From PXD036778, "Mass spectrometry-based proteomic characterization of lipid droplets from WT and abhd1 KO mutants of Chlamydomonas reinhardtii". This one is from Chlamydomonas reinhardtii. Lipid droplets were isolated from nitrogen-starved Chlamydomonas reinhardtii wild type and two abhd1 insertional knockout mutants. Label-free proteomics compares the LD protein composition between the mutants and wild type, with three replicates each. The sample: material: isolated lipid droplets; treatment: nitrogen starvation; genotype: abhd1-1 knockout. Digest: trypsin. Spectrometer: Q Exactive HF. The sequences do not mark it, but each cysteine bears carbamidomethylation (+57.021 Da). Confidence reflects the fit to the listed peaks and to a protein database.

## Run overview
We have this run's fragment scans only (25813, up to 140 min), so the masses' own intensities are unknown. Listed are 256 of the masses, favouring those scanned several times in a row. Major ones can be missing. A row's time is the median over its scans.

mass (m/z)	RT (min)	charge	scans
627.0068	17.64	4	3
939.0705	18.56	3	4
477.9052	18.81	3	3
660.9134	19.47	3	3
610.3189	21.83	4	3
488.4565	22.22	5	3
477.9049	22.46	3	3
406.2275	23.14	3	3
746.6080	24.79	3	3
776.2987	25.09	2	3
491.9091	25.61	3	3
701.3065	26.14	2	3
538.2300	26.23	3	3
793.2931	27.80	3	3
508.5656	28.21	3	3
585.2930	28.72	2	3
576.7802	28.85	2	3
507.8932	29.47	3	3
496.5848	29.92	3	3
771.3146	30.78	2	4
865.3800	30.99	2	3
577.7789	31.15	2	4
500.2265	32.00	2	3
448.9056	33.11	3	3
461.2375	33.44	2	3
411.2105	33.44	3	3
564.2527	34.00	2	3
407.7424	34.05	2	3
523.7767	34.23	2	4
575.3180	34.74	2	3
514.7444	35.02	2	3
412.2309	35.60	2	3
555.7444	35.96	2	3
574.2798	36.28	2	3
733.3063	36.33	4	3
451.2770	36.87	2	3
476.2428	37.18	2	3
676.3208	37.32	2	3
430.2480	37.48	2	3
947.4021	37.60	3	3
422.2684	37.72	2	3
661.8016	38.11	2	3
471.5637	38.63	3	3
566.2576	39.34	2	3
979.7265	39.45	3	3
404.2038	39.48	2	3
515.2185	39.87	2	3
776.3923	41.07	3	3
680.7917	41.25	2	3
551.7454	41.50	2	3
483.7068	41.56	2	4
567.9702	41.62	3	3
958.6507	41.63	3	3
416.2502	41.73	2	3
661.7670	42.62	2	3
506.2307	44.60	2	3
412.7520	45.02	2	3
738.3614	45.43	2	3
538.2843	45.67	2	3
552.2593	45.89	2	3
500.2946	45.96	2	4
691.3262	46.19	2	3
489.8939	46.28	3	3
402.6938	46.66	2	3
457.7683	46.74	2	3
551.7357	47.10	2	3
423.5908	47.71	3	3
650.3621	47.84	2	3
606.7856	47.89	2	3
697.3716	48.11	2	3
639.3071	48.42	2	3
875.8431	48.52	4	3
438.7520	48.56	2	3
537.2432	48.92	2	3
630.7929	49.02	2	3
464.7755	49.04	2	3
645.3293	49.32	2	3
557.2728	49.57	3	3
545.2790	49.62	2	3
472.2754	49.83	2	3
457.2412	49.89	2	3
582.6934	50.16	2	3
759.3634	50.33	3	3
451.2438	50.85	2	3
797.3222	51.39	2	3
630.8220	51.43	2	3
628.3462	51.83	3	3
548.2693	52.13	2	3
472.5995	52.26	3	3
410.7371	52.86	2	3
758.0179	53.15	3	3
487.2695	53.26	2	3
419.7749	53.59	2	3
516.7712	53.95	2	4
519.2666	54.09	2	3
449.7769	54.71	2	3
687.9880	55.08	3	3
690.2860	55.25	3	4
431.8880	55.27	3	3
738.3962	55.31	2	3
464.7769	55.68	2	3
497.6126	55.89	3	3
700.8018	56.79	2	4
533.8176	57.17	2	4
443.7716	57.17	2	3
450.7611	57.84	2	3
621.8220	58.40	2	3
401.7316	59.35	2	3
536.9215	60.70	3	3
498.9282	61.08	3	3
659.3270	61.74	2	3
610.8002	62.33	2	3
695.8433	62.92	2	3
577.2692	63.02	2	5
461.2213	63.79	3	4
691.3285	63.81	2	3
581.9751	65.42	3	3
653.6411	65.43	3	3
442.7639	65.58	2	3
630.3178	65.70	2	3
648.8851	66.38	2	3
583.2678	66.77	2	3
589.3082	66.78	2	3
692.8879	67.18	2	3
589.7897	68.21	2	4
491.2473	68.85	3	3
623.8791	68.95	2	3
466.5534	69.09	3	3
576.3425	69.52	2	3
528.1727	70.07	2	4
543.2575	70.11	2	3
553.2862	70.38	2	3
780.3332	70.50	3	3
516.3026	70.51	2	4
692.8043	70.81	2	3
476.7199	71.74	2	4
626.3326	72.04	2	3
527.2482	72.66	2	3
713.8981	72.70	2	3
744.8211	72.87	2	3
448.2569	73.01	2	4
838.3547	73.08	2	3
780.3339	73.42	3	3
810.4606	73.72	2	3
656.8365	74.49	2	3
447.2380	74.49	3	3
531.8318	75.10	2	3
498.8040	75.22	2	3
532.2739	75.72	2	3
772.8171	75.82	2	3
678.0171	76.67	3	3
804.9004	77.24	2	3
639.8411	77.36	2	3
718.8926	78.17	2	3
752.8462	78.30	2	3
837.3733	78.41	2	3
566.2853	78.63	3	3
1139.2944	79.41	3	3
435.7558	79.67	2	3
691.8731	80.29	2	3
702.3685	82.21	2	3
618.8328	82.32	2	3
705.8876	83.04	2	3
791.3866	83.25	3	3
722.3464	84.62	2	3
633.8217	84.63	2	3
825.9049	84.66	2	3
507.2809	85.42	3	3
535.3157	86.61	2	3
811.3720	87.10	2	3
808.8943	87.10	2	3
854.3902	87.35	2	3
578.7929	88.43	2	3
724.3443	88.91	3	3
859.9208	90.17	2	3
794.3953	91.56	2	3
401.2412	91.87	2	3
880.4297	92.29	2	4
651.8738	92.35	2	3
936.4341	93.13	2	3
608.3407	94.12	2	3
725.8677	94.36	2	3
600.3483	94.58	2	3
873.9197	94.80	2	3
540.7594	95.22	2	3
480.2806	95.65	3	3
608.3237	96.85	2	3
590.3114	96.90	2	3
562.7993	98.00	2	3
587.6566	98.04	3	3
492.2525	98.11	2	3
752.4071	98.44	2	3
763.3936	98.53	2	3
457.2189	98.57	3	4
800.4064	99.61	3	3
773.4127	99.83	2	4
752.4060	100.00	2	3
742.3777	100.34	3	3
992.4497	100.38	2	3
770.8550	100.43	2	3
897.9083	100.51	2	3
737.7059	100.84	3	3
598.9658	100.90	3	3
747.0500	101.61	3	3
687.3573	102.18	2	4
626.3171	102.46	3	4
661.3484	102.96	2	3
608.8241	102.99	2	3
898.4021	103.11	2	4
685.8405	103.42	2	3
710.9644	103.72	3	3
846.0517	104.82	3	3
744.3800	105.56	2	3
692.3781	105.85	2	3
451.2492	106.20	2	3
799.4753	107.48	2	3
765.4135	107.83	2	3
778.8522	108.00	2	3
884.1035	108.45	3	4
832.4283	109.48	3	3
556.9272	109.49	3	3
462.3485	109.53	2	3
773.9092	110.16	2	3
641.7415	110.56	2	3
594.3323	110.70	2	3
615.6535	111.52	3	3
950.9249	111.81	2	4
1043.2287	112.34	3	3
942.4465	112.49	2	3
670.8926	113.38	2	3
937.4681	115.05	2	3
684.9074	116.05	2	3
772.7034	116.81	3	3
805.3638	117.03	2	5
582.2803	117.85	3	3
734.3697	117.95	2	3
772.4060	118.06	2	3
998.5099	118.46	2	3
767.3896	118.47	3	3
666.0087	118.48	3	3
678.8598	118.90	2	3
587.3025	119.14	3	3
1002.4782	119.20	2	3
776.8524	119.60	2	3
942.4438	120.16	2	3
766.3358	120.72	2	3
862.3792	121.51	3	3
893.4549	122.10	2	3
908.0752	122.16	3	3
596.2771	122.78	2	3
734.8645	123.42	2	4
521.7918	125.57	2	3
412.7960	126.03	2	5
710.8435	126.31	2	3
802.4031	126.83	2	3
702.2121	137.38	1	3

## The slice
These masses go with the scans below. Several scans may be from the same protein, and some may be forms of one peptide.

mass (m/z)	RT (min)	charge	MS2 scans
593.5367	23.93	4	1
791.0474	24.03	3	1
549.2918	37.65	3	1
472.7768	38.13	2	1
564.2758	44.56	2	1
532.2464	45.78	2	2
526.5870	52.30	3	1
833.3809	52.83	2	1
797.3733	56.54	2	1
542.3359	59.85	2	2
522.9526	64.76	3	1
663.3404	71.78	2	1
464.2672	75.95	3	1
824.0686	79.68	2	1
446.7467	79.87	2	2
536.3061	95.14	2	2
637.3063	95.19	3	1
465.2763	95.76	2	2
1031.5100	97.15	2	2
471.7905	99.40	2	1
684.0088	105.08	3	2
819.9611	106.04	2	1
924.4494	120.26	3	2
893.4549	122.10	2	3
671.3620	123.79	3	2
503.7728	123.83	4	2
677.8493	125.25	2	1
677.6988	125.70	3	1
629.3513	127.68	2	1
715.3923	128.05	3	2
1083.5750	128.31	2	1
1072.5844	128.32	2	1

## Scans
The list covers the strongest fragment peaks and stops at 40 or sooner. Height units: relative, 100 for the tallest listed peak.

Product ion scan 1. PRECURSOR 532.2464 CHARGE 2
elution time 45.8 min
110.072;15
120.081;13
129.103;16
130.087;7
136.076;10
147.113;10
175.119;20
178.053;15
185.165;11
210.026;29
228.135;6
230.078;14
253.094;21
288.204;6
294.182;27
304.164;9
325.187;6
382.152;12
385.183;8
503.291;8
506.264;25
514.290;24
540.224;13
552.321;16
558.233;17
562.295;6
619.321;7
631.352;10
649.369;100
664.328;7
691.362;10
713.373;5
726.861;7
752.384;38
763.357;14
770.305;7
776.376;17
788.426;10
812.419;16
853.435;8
Candidates:
* HDFSAPDFK (99%)
Protein: Uncharacterized protein (CHLRE_01g007850v5, A8JCW1)
Matched peaks:
mz,ion
147.113,y1
294.182,y2
506.264,y4
664.328,y6
253.094,b2
558.233,b5
770.305,b7
129.103,y1-H2O
130.087,y1-NH3
382.152,b3-H2O
540.224,b5-H2O
110.072,imm(H)
120.081,imm(F)

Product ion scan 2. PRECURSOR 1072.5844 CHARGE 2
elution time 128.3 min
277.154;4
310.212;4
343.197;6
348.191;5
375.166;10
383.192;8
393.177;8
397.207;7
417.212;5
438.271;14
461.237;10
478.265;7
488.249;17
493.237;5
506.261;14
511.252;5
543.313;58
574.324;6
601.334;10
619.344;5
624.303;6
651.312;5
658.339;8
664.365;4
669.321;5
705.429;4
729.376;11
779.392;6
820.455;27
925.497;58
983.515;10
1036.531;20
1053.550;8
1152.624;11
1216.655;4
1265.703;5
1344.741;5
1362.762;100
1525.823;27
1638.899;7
Candidates:
* LSAAYLYPLVQPVADPALDK (99%)
Protein: Uncharacterized protein (CHLRE_09g405500v5, A0A2K3DF70)
Matched peaks:
mz,ion
543.313,y5
658.339,y6
729.376,y7
925.497,y9
1053.550,y10
1152.624,y11
1265.703,y12
1362.762,y13
1525.823,y14
1638.899,y15
343.197,b4
506.261,b5
619.344,b6
1036.531,y10-NH3
1344.741,y13-H2O
488.249,b5-H2O
601.334,b6-H2O
478.265,a5
277.154,internal YL
310.212,internal PLV
348.191,internal AYL
383.192,internal PVAD
393.177,internal SAAY
397.207,internal DPAL
438.271,internal PLVQ
511.252,internal AYLY

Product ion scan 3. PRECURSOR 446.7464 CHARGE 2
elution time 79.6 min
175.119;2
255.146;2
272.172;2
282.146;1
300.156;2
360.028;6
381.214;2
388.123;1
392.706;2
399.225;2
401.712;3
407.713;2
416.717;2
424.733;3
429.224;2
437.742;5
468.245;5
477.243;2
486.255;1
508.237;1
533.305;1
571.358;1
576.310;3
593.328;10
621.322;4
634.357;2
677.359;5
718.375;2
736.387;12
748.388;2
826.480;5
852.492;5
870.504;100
Candidates:
* EPSPPLPR (20%)
* RRGYGGAR (15%)
* something unlisted (65%)
The evidence is split between these peptides.
Protein: LysM domain-containing protein (CHLRE_04g227800v5, A0A2K3DUS5), if the peptide is right
Matched peaks under the best match:
mz,ion
175.119,y1
272.172,y2
508.237,b5
621.322,b6
718.375,b7
255.146,y2-NH3
593.328,a6
437.742,p-H2O++

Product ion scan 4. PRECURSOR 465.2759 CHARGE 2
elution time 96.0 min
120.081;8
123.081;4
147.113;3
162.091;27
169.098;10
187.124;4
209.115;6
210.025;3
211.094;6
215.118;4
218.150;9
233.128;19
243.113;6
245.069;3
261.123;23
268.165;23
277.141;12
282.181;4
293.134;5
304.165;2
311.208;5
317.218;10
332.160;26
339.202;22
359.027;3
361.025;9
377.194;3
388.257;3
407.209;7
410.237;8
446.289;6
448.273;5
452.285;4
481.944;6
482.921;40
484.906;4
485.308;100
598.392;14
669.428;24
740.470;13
Candidates:
* [Acetyl]-FAAIPAVAK (85%)
* something unlisted (15%)
Protein: Uncharacterized protein (CHLRE_09g405500v5, A0A2K3DF70)
Matched peaks:
mz,ion
147.113,y1
218.150,y2
317.218,y3
388.257,y4
485.308,y5
598.392,y6
669.428,y7
740.470,y8
261.123,b2
332.160,b3
243.113,b2-H2O
162.091,a1
233.128,a2
304.165,a3
169.098,internal PA
268.165,internal PAV
282.181,internal AIP
339.202,internal PAVA
120.081,imm(F)

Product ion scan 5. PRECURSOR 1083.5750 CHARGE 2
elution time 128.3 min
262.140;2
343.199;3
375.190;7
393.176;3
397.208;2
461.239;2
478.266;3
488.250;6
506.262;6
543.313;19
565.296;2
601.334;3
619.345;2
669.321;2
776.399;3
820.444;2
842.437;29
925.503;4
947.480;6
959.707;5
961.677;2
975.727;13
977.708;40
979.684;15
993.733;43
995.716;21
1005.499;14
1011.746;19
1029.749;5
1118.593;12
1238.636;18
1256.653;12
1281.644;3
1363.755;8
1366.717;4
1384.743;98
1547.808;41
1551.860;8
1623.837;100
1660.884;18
Candidates:
* LSAAYLYPLVQPVADPALDK with a sodium ion in place of a proton (+21.982 Da) (unlocalised) (40%)
* something unlisted (60%)
Protein: Uncharacterized protein (CHLRE_09g405500v5, A0A2K3DF70), if the peptide is right
Matched peaks:
mz,ion
262.140,y2
543.313,y5
947.480,y9
1384.743,y13
1547.808,y14
1660.884,y15
343.199,b4
506.262,b5
619.345,b6
1623.837,b15
488.250,b5-H2O
601.334,b6-H2O
478.266,a5
393.176,internal SAAY
397.208,internal PALD

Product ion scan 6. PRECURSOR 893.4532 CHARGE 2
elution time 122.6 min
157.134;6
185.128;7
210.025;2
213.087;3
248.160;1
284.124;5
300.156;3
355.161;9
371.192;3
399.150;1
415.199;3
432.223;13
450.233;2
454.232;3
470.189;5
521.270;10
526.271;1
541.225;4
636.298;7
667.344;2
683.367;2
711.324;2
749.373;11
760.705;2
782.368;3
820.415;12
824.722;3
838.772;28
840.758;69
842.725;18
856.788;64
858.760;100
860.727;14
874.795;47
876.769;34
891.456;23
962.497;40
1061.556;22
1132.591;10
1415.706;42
Candidates:
* ALADPDAAVAAALDAW[Oxidation]TK (75%)
* something unlisted (25%)
Protein: Uncharacterized protein (CHLRE_09g405500v5, A0A2K3DF70), if the peptide is right
Matched peaks:
mz,ion
248.160,y2
450.233,y3
521.270,y4
636.298,y5
749.373,y6
820.415,y7
891.456,y8
962.497,y9
1061.556,y10
1132.591,y11
1415.706,y14
185.128,b2
371.192,b4
432.223,y3-H2O
157.134,a2
284.124,internal ADP
300.156,internal LAD
355.161,internal PDAA
399.150,internal ADPD
454.232,internal PDAAV

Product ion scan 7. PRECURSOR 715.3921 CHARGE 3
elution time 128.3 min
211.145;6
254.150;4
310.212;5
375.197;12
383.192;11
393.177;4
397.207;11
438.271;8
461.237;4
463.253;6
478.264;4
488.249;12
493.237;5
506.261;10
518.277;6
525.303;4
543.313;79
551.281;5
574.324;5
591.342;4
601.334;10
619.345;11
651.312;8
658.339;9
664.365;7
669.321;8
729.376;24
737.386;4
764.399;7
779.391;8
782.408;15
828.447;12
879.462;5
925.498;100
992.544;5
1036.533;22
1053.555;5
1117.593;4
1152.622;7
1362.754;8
The same neutral mass as scan 2, at another charge and at about the same time. Recurring here: scan 2's b6, y5, y6, y7, y9, y10, y11 and y13.
Candidates:
* LSAAYLYPLVQPVADPALDK (99%)
Protein: Uncharacterized protein (CHLRE_09g405500v5, A0A2K3DF70)
Matched peaks:
mz,ion
543.313,y5
658.339,y6
729.376,y7
828.447,y8
925.498,y9
463.253,y9++
1053.555,y10
1152.622,y11
1362.754,y13
506.261,b5
619.345,b6
782.408,b7
879.462,b8
992.544,b9
525.303,y5-H2O
1036.533,y10-NH3
518.277,y10-H2O++
254.150,b3-H2O
488.249,b5-H2O
601.334,b6-H2O
764.399,b7-H2O
478.264,a5
211.145,internal PL
310.212,internal PLV
383.192,internal PVAD
393.177,internal SAAY
397.207,internal DPAL
438.271,internal PLVQ
551.281,internal PVADPA

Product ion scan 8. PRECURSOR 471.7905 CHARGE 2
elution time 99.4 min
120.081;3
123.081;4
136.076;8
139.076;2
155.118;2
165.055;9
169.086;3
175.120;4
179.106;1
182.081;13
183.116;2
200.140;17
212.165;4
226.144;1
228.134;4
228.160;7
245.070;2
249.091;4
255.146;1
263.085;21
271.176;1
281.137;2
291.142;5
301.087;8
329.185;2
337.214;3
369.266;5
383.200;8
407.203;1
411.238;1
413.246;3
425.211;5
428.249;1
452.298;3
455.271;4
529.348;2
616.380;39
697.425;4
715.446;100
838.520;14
Candidates:
* NIVSQLLR (95%)
Protein: AIG1-type G domain-containing protein (CHLRE_17g734300v5, A0A2K3CR90)
Matched peaks:
mz,ion
175.120,y1
529.348,y4
616.380,y5
715.446,y6
228.134,b2
271.176,y2-NH3
200.140,a2
329.185,internal SQL
428.249,internal IVSQ

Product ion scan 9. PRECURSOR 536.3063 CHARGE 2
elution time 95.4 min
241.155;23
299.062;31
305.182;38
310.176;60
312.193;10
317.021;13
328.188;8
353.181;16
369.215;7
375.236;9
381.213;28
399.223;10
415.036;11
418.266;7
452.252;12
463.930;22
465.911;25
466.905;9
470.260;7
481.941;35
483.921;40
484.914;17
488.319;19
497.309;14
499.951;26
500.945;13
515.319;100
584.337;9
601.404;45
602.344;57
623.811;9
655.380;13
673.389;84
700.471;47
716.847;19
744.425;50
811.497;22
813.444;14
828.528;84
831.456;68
Candidates:
* [Formyl]-VLSAASPLTGK (85%)
* something unlisted (15%)
Protein: Uncharacterized protein (CHLRE_09g405500v5, A0A2K3DF70)
Matched peaks:
mz,ion
305.182,y3
418.266,y4
515.319,y5
673.389,y7
744.425,y8
831.456,y9
241.155,b2
328.188,b3
399.223,b4
470.260,b5
497.309,y5-H2O
584.337,y6-H2O
655.380,y7-H2O
813.444,y9-H2O
310.176,b3-H2O
381.213,b4-H2O
452.252,b5-H2O
312.193,internal PLT
369.215,internal ASPL

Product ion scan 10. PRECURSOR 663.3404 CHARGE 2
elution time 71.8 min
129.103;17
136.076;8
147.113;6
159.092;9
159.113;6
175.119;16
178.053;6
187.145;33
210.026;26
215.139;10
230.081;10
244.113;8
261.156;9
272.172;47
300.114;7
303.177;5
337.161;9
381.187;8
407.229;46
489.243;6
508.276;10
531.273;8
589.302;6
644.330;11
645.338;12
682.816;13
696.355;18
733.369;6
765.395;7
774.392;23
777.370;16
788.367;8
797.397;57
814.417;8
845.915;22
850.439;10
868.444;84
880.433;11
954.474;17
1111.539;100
Candidates:
* TLGWATSTTPYK (99%)
Protein: Uncharacterized protein (CHLRE_09g405500v5, A0A2K3DF70)
Matched peaks:
mz,ion
147.113,y1
407.229,y3
508.276,y4
696.355,y6
797.397,y7
868.444,y8
1111.539,y10
215.139,b2
129.103,y1-H2O
850.439,y8-H2O
187.145,a2
136.076,imm(Y)
159.092,imm(W)

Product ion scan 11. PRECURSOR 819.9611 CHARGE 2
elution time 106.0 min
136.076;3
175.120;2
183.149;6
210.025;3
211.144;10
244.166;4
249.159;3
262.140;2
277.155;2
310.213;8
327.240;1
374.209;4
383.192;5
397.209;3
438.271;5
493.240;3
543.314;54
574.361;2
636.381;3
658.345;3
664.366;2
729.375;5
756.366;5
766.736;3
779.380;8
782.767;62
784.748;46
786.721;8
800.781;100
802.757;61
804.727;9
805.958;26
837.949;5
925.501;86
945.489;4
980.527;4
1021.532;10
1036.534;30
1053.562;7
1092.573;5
Against scan 2, the neutral mass is about 505.25 Da lighter. Recurring here: that scan's y5, y6, y7, y9 and y10.
Candidates:
* LYPLVQPVADPALDK (99%)
Protein: Uncharacterized protein (CHLRE_09g405500v5, A0A2K3DF70)
Matched peaks:
mz,ion
262.140,y2
543.314,y5
658.345,y6
729.375,y7
925.501,y9
1053.562,y10
277.155,b2
374.209,b3
1036.534,y10-NH3
249.159,a2
310.213,internal PLV
383.192,internal PVAD
397.209,internal DPAL
438.271,internal PLVQ
136.076,imm(Y)

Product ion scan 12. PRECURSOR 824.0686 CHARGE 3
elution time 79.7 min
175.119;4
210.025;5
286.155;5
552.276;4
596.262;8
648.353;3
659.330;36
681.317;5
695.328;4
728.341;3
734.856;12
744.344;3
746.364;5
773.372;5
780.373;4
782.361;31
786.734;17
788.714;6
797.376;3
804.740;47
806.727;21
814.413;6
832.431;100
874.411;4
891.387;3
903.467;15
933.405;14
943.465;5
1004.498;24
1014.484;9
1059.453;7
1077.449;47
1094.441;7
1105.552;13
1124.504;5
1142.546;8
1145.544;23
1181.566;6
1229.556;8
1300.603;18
Candidates:
* ALETYVKTDCPSTTAPSSTVWR (90%)
Protein: Uncharacterized protein (CHLRE_01g010400v5, A8HP72)
Matched peaks:
mz,ion
175.119,y1
648.353,y5
832.431,y7
903.467,y8
1004.498,y9
1105.552,y10
1181.566,b10
814.413,y7-H2O
659.330,b6-H2O

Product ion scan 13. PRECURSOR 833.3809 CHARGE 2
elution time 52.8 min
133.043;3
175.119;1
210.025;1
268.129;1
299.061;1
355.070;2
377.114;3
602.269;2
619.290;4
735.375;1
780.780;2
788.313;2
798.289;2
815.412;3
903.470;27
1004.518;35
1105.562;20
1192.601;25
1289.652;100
Relative to scan 12, the neutral mass is about 804.44 Da lighter. The peaks in common include that scan's y1, y8, y9 and y10.
Candidates:
* TDCPSTTAPSSTVWR (99%)
Protein: Uncharacterized protein (CHLRE_01g010400v5, A8HP72)
Matched peaks:
mz,ion
175.119,y1
735.375,y6
903.470,y8
1004.518,y9
1105.562,y10
1192.601,y11
1289.652,y12
377.114,b3
815.412,y7-NH3
133.043,imm(C(cam))

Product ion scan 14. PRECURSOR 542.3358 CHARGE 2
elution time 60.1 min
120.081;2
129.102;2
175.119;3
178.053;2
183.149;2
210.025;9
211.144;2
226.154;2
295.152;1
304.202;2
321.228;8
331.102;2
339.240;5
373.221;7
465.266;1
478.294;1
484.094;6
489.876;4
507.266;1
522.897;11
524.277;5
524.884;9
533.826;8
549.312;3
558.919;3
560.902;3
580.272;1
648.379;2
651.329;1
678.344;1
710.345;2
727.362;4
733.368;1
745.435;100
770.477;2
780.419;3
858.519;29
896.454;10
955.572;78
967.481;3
Candidates:
* KPLPVFQVR (99%)
Protein: Uncharacterized protein (CHLRE_02g093650v5, A8I9I9)
Matched peaks:
mz,ion
175.119,y1
549.312,y4
648.379,y5
745.435,y6
373.221,y6++
858.519,y7
955.572,y8
478.294,y8++
226.154,b2
339.240,b3
321.228,b3-H2O
533.826,p-NH3++
183.149,internal PL-CO
211.144,internal PL
120.081,imm(F)

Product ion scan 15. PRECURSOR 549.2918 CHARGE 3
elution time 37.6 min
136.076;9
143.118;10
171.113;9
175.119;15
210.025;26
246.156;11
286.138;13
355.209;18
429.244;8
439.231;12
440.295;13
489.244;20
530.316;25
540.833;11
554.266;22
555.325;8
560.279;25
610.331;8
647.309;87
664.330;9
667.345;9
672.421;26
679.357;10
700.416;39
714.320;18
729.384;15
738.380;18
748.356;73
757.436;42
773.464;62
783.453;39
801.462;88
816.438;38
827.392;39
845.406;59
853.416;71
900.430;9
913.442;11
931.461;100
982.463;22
Candidates:
* AVIRPYTPTSANEAR (99%)
Protein: FAD-binding FR-type domain-containing protein (CHLRE_11g481126v5, A0A2K3D8R9)
Matched peaks:
mz,ion
175.119,y1
246.156,y2
489.244,y4
560.279,y5
647.309,y6
748.356,y7
845.406,y8
738.380,y13++
171.113,b2
440.295,b4
700.416,b6
801.462,b7
827.392,y8-H2O
729.384,y13-H2O++
783.453,b7-H2O
143.118,a2
672.421,a6
773.464,a7
286.138,internal PTS
136.076,imm(Y)

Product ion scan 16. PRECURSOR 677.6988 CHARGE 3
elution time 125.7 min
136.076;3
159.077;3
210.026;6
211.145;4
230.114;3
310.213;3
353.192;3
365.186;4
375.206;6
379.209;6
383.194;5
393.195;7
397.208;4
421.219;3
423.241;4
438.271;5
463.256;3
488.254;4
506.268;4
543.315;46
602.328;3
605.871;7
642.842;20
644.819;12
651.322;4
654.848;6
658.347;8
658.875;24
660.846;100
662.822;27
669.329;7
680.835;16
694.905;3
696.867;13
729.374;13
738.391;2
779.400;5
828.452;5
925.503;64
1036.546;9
Relative to scan 2, the neutral mass is about 113.08 Da lighter. The peaks in common include that scan's y5, y6, y7 and y9. Moved by the same mass: that scan's b4 to 230.114 (b3 here), b6 to 506.268 (b5 here).
Candidates:
* SAAYLYPLVQPVADPALDK (99%)
Protein: Uncharacterized protein (CHLRE_09g405500v5, A0A2K3DF70)
Matched peaks:
mz,ion
543.315,y5
658.347,y6
729.374,y7
828.452,y8
925.503,y9
463.256,y9++
159.077,b2
230.114,b3
506.268,b5
669.329,b6
1036.546,y10-NH3
488.254,b5-H2O
651.322,b6-H2O
310.213,internal PLV
383.194,internal PVAD
397.208,internal DPAL
438.271,internal PLVQ
136.076,imm(Y)

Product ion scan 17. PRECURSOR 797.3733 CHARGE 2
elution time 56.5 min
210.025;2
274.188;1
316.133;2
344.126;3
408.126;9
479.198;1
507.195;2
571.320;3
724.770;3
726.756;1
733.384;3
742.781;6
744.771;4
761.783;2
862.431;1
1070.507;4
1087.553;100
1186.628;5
Candidates:
* M[Dioxidation]PM[Oxidation]VPQQYPAEVR (40%)
* something unlisted (60%)
Protein: Uncharacterized protein (CHLRE_01g007850v5, A8JCW1), if the peptide is right
Matched peaks:
mz,ion
274.188,y2
571.320,y5
1087.553,y9
1186.628,y10
408.126,b3
507.195,b4
344.126,b3-CH4SO
479.198,a4

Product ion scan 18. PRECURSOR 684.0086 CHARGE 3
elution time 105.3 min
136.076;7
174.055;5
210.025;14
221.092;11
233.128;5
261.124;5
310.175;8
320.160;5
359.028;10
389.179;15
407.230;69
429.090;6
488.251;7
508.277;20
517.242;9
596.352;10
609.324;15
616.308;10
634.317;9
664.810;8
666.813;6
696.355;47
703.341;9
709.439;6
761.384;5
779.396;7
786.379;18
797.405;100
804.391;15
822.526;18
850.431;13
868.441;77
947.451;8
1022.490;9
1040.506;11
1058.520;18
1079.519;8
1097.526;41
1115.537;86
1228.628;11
Against scan 10, this peptide measures about 724.34 Da heavier. Shared peaks include scan 10's y3, y4, y6, y7 and y8.
Candidates:
* YGVSVGASTLGW[Trp->Kynurenin]ATSTTPYK (90%)
Protein: Uncharacterized protein (CHLRE_09g405500v5, A0A2K3DF70)
Matched peaks:
mz,ion
310.175,y2
407.230,y3
508.277,y4
609.324,y5
696.355,y6
797.405,y7
868.441,y8
1058.520,y9
1115.537,y10
1228.628,y11
221.092,b2
320.160,b3
634.317,b7
779.396,y7-H2O
850.431,y8-H2O
1040.506,y9-H2O
1097.526,y10-H2O
389.179,b4-H2O
488.251,b5-H2O
616.308,b7-H2O
703.341,b8-H2O
804.391,b9-H2O
233.128,internal PY-CO
261.124,internal PY
136.076,imm(Y)

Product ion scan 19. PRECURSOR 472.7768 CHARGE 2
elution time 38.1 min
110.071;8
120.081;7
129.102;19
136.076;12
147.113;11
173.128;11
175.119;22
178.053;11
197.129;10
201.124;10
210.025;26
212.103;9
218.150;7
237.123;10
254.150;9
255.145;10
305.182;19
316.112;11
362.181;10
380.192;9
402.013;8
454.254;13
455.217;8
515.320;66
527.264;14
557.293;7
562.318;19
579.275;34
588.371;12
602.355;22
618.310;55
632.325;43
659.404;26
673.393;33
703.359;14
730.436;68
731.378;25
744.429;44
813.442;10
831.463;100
Compared with scan 9, this peptide measures about 127.06 Da lighter. Shared peaks include that scan's y3, y5, y7, y8 and y9. Moved by the same mass: scan 9's b3 to 201.124 (b2 here).
Candidates:
* LSAASPLTGK (90%)
Protein: Uncharacterized protein (CHLRE_09g405500v5, A0A2K3DF70)
Matched peaks:
mz,ion
147.113,y1
305.182,y3
515.320,y5
602.355,y6
673.393,y7
744.429,y8
831.463,y9
201.124,b2
129.102,y1-H2O
813.442,y9-H2O
254.150,b3-H2O
173.128,a2

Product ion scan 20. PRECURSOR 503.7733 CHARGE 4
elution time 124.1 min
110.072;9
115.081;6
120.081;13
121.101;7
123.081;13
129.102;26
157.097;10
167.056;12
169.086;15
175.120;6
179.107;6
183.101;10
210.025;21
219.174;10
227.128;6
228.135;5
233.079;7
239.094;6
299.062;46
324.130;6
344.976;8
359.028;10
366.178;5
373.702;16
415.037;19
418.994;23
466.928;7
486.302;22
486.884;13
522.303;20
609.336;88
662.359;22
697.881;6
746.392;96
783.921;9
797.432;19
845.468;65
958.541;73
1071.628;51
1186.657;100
Candidates:
* GVAAFTAAHDLLVHSALYR (99%)
Protein: Uncharacterized protein (CHLRE_09g405500v5, A0A2K3DF70)
Matched peaks:
mz,ion
175.120,y1
522.303,y4
609.336,y5
746.392,y6
373.702,y6++
845.468,y7
958.541,y8
1071.628,y9
1186.657,y10
662.359,y11++
697.881,y12++
783.921,y14++
157.097,b2
228.135,b3
129.102,a2
324.130,internal AHD
366.178,internal HDL
110.072,imm(H)
120.081,imm(F)

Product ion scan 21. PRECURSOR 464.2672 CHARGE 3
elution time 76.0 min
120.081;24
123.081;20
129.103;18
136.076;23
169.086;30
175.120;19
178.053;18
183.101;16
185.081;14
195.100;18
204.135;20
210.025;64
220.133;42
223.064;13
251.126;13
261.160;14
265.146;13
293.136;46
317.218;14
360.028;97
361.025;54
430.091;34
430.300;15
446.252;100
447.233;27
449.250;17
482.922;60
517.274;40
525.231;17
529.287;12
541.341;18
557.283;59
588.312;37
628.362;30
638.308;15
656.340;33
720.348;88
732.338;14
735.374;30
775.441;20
Candidates:
* M[Oxidation]GRPVYIQLIGK (90%)
Protein: CRAL-TRIO domain-containing protein (CHLRE_12g527050v5, A0A2K3D4I8)
Matched peaks:
mz,ion
204.135,y2
317.218,y3
430.300,y4
557.283,b5
720.348,b6
129.103,y1-H2O
541.341,y5-NH3
529.287,b9-NH3++
136.076,imm(Y)

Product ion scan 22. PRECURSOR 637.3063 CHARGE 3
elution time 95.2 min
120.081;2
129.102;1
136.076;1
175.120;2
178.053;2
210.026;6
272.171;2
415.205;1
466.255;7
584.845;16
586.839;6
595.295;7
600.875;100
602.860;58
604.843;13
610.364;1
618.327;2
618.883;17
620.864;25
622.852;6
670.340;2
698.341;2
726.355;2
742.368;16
Candidates:
* LPGM[Oxidation]PWGQDGLFEGHPR (90%)
Protein: Uncharacterized protein (CHLRE_12g537450v5, A0A2K3D591)
Matched peaks:
mz,ion
175.120,y1
272.171,y2
466.255,y4
595.295,y5
742.368,y6
415.205,b4
698.341,b6
670.340,a6
120.081,imm(F)

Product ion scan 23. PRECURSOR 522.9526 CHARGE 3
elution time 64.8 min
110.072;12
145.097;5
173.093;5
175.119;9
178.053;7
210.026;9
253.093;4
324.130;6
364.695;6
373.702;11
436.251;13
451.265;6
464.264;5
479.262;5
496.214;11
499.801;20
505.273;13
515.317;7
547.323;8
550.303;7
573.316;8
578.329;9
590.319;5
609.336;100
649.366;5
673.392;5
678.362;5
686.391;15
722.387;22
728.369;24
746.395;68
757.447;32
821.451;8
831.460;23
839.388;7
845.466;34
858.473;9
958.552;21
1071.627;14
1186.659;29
Compared with scan 20, the neutral mass is about 445.23 Da lighter. Shared peaks include scan 20's y1, y5, y6, y6++, y7, y8, y9 and y10.
Candidates:
* TAAHDLLVHSALYR (99%)
Protein: Uncharacterized protein (CHLRE_09g405500v5, A0A2K3DF70)
Matched peaks:
mz,ion
175.119,y1
451.265,y3
609.336,y5
746.395,y6
373.702,y6++
845.466,y7
958.552,y8
1071.627,y9
1186.659,y10
173.093,b2
496.214,b5
722.387,b7
821.451,b8
505.273,y4-NH3
364.695,y6-H2O++
145.097,a2
253.093,internal HD
324.130,internal AHD
479.262,internal HDLL
110.072,imm(H)

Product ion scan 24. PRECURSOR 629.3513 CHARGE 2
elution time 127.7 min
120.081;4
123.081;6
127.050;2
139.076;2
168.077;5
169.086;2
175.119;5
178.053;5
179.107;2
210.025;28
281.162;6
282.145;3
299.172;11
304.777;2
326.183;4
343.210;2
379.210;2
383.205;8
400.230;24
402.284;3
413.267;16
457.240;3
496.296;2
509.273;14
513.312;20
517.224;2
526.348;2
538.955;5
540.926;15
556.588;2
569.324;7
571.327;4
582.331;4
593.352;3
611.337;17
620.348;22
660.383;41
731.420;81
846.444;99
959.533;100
Candidates:
* QGLLDAFLGPAR (99%)
Protein: Uricase (CHLRE_12g504950v5, A0A2K3D311)
Matched peaks:
mz,ion
175.119,y1
343.210,y3
400.230,y4
513.312,y5
660.383,y6
731.420,y7
846.444,y8
959.533,y9
299.172,b3
326.183,y3-NH3
383.205,y4-NH3
168.077,b2-H2O
281.162,b3-H2O
282.145,b3-NH3
509.273,b5-H2O
620.348,p-H2O++
120.081,imm(F)

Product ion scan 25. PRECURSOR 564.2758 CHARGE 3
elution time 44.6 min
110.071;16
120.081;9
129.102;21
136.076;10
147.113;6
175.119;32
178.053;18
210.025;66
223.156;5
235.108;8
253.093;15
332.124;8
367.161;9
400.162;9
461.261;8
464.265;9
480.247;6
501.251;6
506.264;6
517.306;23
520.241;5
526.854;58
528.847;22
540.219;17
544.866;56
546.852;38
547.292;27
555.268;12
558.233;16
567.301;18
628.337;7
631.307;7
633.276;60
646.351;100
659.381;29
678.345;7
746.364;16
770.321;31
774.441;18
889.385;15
Against scan 1, the neutral mass is about 627.33 Da heavier. Recurring here: scan 1's b2 and b5. Moved by the same mass: scan 1's y1 to 774.441 (y6 here).
Candidates:
* HDFSAPDFKEVKDR (99%)
Protein: Uncharacterized protein (CHLRE_01g007850v5, A8JCW1)
Matched peaks:
mz,ion
175.119,y1
517.306,y4
646.351,y5
774.441,y6
461.261,y7++
567.301,y9++
480.247,y12+++
253.093,b2
400.162,b3
558.233,b5
628.337,y5-H2O
540.219,b5-H2O
520.241,internal DFKE
110.071,imm(H)
120.081,imm(F)

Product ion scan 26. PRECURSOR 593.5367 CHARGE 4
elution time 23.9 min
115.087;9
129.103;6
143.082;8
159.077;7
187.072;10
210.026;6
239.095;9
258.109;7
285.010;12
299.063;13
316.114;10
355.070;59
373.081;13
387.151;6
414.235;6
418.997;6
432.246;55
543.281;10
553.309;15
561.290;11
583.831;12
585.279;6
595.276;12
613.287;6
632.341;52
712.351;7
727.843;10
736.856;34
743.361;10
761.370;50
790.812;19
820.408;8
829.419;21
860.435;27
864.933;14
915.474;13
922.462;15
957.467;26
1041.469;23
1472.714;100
Candidates:
* AADAEANAGKPKEEEVEAEPTSK (90%)
Protein: Phosphate transporter (CHLRE_02g144750v5, A0A2K3E3U8)
Matched peaks:
mz,ion
432.246,y4
561.290,y5
761.370,y7
860.435,y8
1472.714,y13
736.856,y13++
829.419,y15++
864.933,y16++
143.082,b2
258.109,b3
129.103,y1-H2O
414.235,y4-H2O
543.281,y5-H2O
743.361,y7-H2O
820.408,y15-H2O++
115.087,a2
159.077,internal AD-CO
187.072,internal AD
316.114,internal DAE
387.151,internal ADAE
613.287,internal PKEEE
712.351,internal PKEEEV

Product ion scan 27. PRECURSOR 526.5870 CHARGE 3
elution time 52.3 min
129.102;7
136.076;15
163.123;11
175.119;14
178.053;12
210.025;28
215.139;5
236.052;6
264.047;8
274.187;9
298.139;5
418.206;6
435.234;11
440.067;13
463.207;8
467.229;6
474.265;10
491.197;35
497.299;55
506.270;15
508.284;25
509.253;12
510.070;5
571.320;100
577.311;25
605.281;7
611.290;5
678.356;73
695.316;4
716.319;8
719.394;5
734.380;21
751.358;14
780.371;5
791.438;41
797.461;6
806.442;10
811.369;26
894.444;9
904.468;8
Candidates:
* M[Oxidation]PM[Oxidation]VPQQYPAEVR (99%)
Protein: Uncharacterized protein (CHLRE_01g007850v5, A8JCW1)
Matched peaks:
mz,ion
175.119,y1
274.187,y2
474.265,y4
571.320,y5
734.380,y6
491.197,b4
716.319,b6
780.371,b7-CH4SO
463.207,a4
298.139,internal PAE
136.076,imm(Y)

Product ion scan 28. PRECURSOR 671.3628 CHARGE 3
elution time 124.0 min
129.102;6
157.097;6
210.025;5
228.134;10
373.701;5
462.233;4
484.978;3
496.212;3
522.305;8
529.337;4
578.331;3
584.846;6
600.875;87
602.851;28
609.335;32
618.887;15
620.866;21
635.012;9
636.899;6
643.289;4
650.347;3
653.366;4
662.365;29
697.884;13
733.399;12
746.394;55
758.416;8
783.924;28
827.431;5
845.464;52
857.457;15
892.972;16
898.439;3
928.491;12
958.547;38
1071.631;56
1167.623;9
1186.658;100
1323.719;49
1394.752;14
The same neutral mass as scan 20, in a different charge state and at about the same time. Shared peaks include that scan's y6++, y7, y8, y9, y10, y11++, y12++ and y14++.
Candidates:
* GVAAFTAAHDLLVHSALYR (99%)
Protein: Uncharacterized protein (CHLRE_09g405500v5, A0A2K3DF70)
Matched peaks:
mz,ion
522.305,y4
609.335,y5
746.394,y6
373.701,y6++
845.464,y7
958.547,y8
1071.631,y9
1186.658,y10
1323.719,y11
662.365,y11++
1394.752,y12
697.884,y12++
733.399,y13++
783.924,y14++
857.457,y15++
892.972,y16++
928.491,y17++
157.097,b2
228.134,b3
1167.623,b12
129.102,a2

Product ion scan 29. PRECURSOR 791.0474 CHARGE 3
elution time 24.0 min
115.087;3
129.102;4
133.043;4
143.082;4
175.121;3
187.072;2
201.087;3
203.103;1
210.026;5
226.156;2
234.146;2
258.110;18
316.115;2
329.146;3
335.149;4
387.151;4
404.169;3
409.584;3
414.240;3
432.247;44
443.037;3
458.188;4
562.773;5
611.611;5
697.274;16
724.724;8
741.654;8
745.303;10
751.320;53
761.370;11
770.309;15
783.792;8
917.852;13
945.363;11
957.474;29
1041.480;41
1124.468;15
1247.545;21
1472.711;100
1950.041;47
The same neutral mass as scan 26, at another charge and at about the same time. Recurring here: that scan's b2, b3, y4, y7 and y13.
Candidates:
* AADAEANAGKPKEEEVEAEPTSK (90%)
Protein: Phosphate transporter (CHLRE_02g144750v5, A0A2K3E3U8)
Matched peaks:
mz,ion
234.146,y2
432.247,y4
761.370,y7
1472.711,y13
957.474,y18++
143.082,b2
258.110,b3
329.146,b4
458.188,b5
129.102,y1-H2O
414.240,y4-H2O
697.274,b8-NH3
115.087,a2
187.072,internal AD
201.087,internal AE
226.156,internal KP
316.115,internal DAE
387.151,internal ADAE

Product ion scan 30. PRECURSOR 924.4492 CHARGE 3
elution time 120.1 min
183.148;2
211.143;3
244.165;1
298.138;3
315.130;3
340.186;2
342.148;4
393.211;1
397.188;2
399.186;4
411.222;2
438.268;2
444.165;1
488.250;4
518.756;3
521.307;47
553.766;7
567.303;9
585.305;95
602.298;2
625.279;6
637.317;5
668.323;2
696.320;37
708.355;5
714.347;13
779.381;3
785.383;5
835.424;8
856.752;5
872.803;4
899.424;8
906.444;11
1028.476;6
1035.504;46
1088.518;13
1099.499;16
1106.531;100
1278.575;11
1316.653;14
Candidates:
* APTEPEAPLEAPLLNEAENAEPPM[Oxidation]PK (98%)
Protein: Protein DETOXIFICATION (CHLRE_14g610750v5, A0A2K3CX79)
Matched peaks:
mz,ion
244.165,y2
488.250,y4
585.305,y5
714.347,y6
785.383,y7
899.424,y8
1028.476,y9
1099.499,y10
399.186,b4
625.279,b6
696.320,b7
906.444,b9
1035.504,b10
1106.531,b11
1316.653,b13
521.307,y5-CH4SO
835.424,y8-CH4SO
1088.518,b11-H2O
668.323,a7
183.148,internal PL-CO
211.143,internal PL
298.138,internal PEA
315.130,internal NEA
340.186,internal PLE
342.148,internal PPM[Oxidation]
411.222,internal EAPL
438.268,internal PLLN
637.317,internal PEAPLE

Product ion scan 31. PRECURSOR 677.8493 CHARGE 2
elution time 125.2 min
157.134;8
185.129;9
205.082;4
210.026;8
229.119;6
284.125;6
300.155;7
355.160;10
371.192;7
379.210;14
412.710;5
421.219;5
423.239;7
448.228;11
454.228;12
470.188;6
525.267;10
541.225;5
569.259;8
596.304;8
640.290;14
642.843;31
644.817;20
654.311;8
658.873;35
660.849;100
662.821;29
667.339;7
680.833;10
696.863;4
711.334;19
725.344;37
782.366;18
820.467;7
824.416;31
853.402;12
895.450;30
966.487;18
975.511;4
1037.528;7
Candidates:
* ALADPDAAVAAALDA (99%)
Protein: Uncharacterized protein (CHLRE_09g405500v5, A0A2K3DF70)
Matched peaks:
mz,ion
205.082,y2
185.129,b2
371.192,b4
654.311,b7
725.344,b8
824.416,b9
895.450,b10
966.487,b11
1037.528,b12
300.155,y3-H2O
157.134,a2
284.125,internal ADP
355.160,internal PDAA
454.228,internal PDAAV
525.267,internal PDAAVA

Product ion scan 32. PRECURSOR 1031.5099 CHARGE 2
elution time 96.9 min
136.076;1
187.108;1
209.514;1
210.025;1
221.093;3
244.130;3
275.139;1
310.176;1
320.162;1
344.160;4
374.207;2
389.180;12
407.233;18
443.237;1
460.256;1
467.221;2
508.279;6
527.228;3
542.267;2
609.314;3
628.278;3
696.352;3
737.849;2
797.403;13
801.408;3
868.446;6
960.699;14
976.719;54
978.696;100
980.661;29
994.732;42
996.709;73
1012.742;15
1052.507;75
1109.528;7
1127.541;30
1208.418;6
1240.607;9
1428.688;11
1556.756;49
Relative to scan 18, this peptide measures about 12.00 Da heavier. Shared peaks include scan 18's b3, y2, y3, y4, y5, y6, y7 and y8. Shifted by that mass: that scan's y10 to 1127.541, y11 to 1240.607.
Candidates:
* YGVSVGASTLGW[Oxidation]ATSTTPYK (75%)
* something unlisted (25%)
Protein: Uncharacterized protein (CHLRE_09g405500v5, A0A2K3DF70), if the peptide is right
Matched peaks:
mz,ion
310.176,y2
407.233,y3
508.279,y4
609.314,y5
696.352,y6
797.403,y7
868.446,y8
1127.541,y10
1240.607,y11
1428.688,y13
1556.756,y15
221.093,b2
320.162,b3
1052.507,y9-H2O
1109.528,y10-H2O
389.180,b4-H2O
187.108,internal VS
244.130,internal GVS
136.076,imm(Y)

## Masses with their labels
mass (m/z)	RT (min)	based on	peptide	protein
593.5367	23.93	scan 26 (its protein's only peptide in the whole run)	AADAEANAGKPKEEEVEAEPTSK	Phosphate transporter (A0A2K3E3U8) (rests on one peptide)
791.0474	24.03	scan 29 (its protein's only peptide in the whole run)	AADAEANAGKPKEEEVEAEPTSK	Phosphate transporter (A0A2K3E3U8) (rests on one peptide)
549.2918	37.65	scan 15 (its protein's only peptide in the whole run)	AVIRPYTPTSANEAR	FAD-binding FR-type domain-containing protein (A0A2K3D8R9) (rests on one peptide)
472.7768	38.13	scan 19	LSAASPLTGK	Uncharacterized protein (A0A2K3DF70)
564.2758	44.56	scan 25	HDFSAPDFKEVKDR	Uncharacterized protein (A8JCW1)
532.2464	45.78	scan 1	HDFSAPDFK	Uncharacterized protein (A8JCW1)
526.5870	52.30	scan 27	M[Oxidation]PM[Oxidation]VPQQYPAEVR	Uncharacterized protein (A8JCW1)
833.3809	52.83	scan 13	TDCPSTTAPSSTVWR	Uncharacterized protein (A8HP72)
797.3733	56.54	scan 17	M[Dioxidation]PM[Oxidation]VPQQYPAEVR (only a guess)	Uncharacterized protein (A8JCW1), if the peptide is right
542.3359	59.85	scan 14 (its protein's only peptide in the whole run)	KPLPVFQVR	Uncharacterized protein (A8I9I9) (rests on one peptide)
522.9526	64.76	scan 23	TAAHDLLVHSALYR	Uncharacterized protein (A0A2K3DF70)
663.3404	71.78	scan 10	TLGWATSTTPYK	Uncharacterized protein (A0A2K3DF70)
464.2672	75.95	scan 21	M[Oxidation]GRPVYIQLIGK	CRAL-TRIO domain-containing protein (A0A2K3D4I8)
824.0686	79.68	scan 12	ALETYVKTDCPSTTAPSSTVWR	Uncharacterized protein (A8HP72)
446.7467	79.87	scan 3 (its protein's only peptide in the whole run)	EPSPPLPR (only a guess)	LysM domain-containing protein (A0A2K3DUS5), if the peptide is right (rests on one peptide)
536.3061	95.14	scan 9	[Formyl]-VLSAASPLTGK	Uncharacterized protein (A0A2K3DF70)
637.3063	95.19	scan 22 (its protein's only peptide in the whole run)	LPGM[Oxidation]PWGQDGLFEGHPR	Uncharacterized protein (A0A2K3D591) (rests on one peptide)
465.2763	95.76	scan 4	[Acetyl]-FAAIPAVAK	Uncharacterized protein (A0A2K3DF70)
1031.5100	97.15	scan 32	YGVSVGASTLGW[Oxidation]ATSTTPYK (uncertain)	Uncharacterized protein (A0A2K3DF70), if the peptide is right
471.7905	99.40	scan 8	NIVSQLLR	AIG1-type G domain-containing protein (A0A2K3CR90)
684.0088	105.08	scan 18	YGVSVGASTLGW[Trp->Kynurenin]ATSTTPYK	Uncharacterized protein (A0A2K3DF70)
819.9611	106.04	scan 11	LYPLVQPVADPALDK	Uncharacterized protein (A0A2K3DF70)
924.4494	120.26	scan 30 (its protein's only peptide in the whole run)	APTEPEAPLEAPLLNEAENAEPPM[Oxidation]PK	Protein DETOXIFICATION (A0A2K3CX79) (rests on one peptide)
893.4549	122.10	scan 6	ALADPDAAVAAALDAW[Oxidation]TK (uncertain)	Uncharacterized protein (A0A2K3DF70), if the peptide is right
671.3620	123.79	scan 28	GVAAFTAAHDLLVHSALYR	Uncharacterized protein (A0A2K3DF70)
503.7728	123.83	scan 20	GVAAFTAAHDLLVHSALYR	Uncharacterized protein (A0A2K3DF70)
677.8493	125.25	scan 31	ALADPDAAVAAALDA	Uncharacterized protein (A0A2K3DF70)
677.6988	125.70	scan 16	SAAYLYPLVQPVADPALDK	Uncharacterized protein (A0A2K3DF70)
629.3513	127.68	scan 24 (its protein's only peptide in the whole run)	QGLLDAFLGPAR	Uricase (A0A2K3D311) (rests on one peptide)
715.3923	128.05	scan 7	LSAAYLYPLVQPVADPALDK	Uncharacterized protein (A0A2K3DF70)
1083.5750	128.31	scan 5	LSAAYLYPLVQPVADPALDK + a sodium ion in place of a proton (+21.982 Da) (site open) (only a guess)	Uncharacterized protein (A0A2K3DF70), if the peptide is right
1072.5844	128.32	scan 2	LSAAYLYPLVQPVADPALDK	Uncharacterized protein (A0A2K3DF70)

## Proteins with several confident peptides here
- Scans 1, 25 and 27: 3 peptides of Uncharacterized protein (CHLRE_01g007850v5, A8JCW1). These scans cover residues 102-114 and 127-140 of its 149 residues. Scan 17 may belong here too.
- Scans 2, 4, 7, 9, 10, 11, 16, 18, 19, 20, 23, 28 and 31: 11 peptides of Uncharacterized protein (CHLRE_09g405500v5, A0A2K3DF70). These scans cover residues 150-164 and 168-246 of its 255 residues. Scans 5, 6 and 32 may belong here too.
- Scans 12 and 13: 2 peptides of Uncharacterized protein (CHLRE_01g010400v5, A8HP72). These scans cover residues 67-88 of its 187 residues.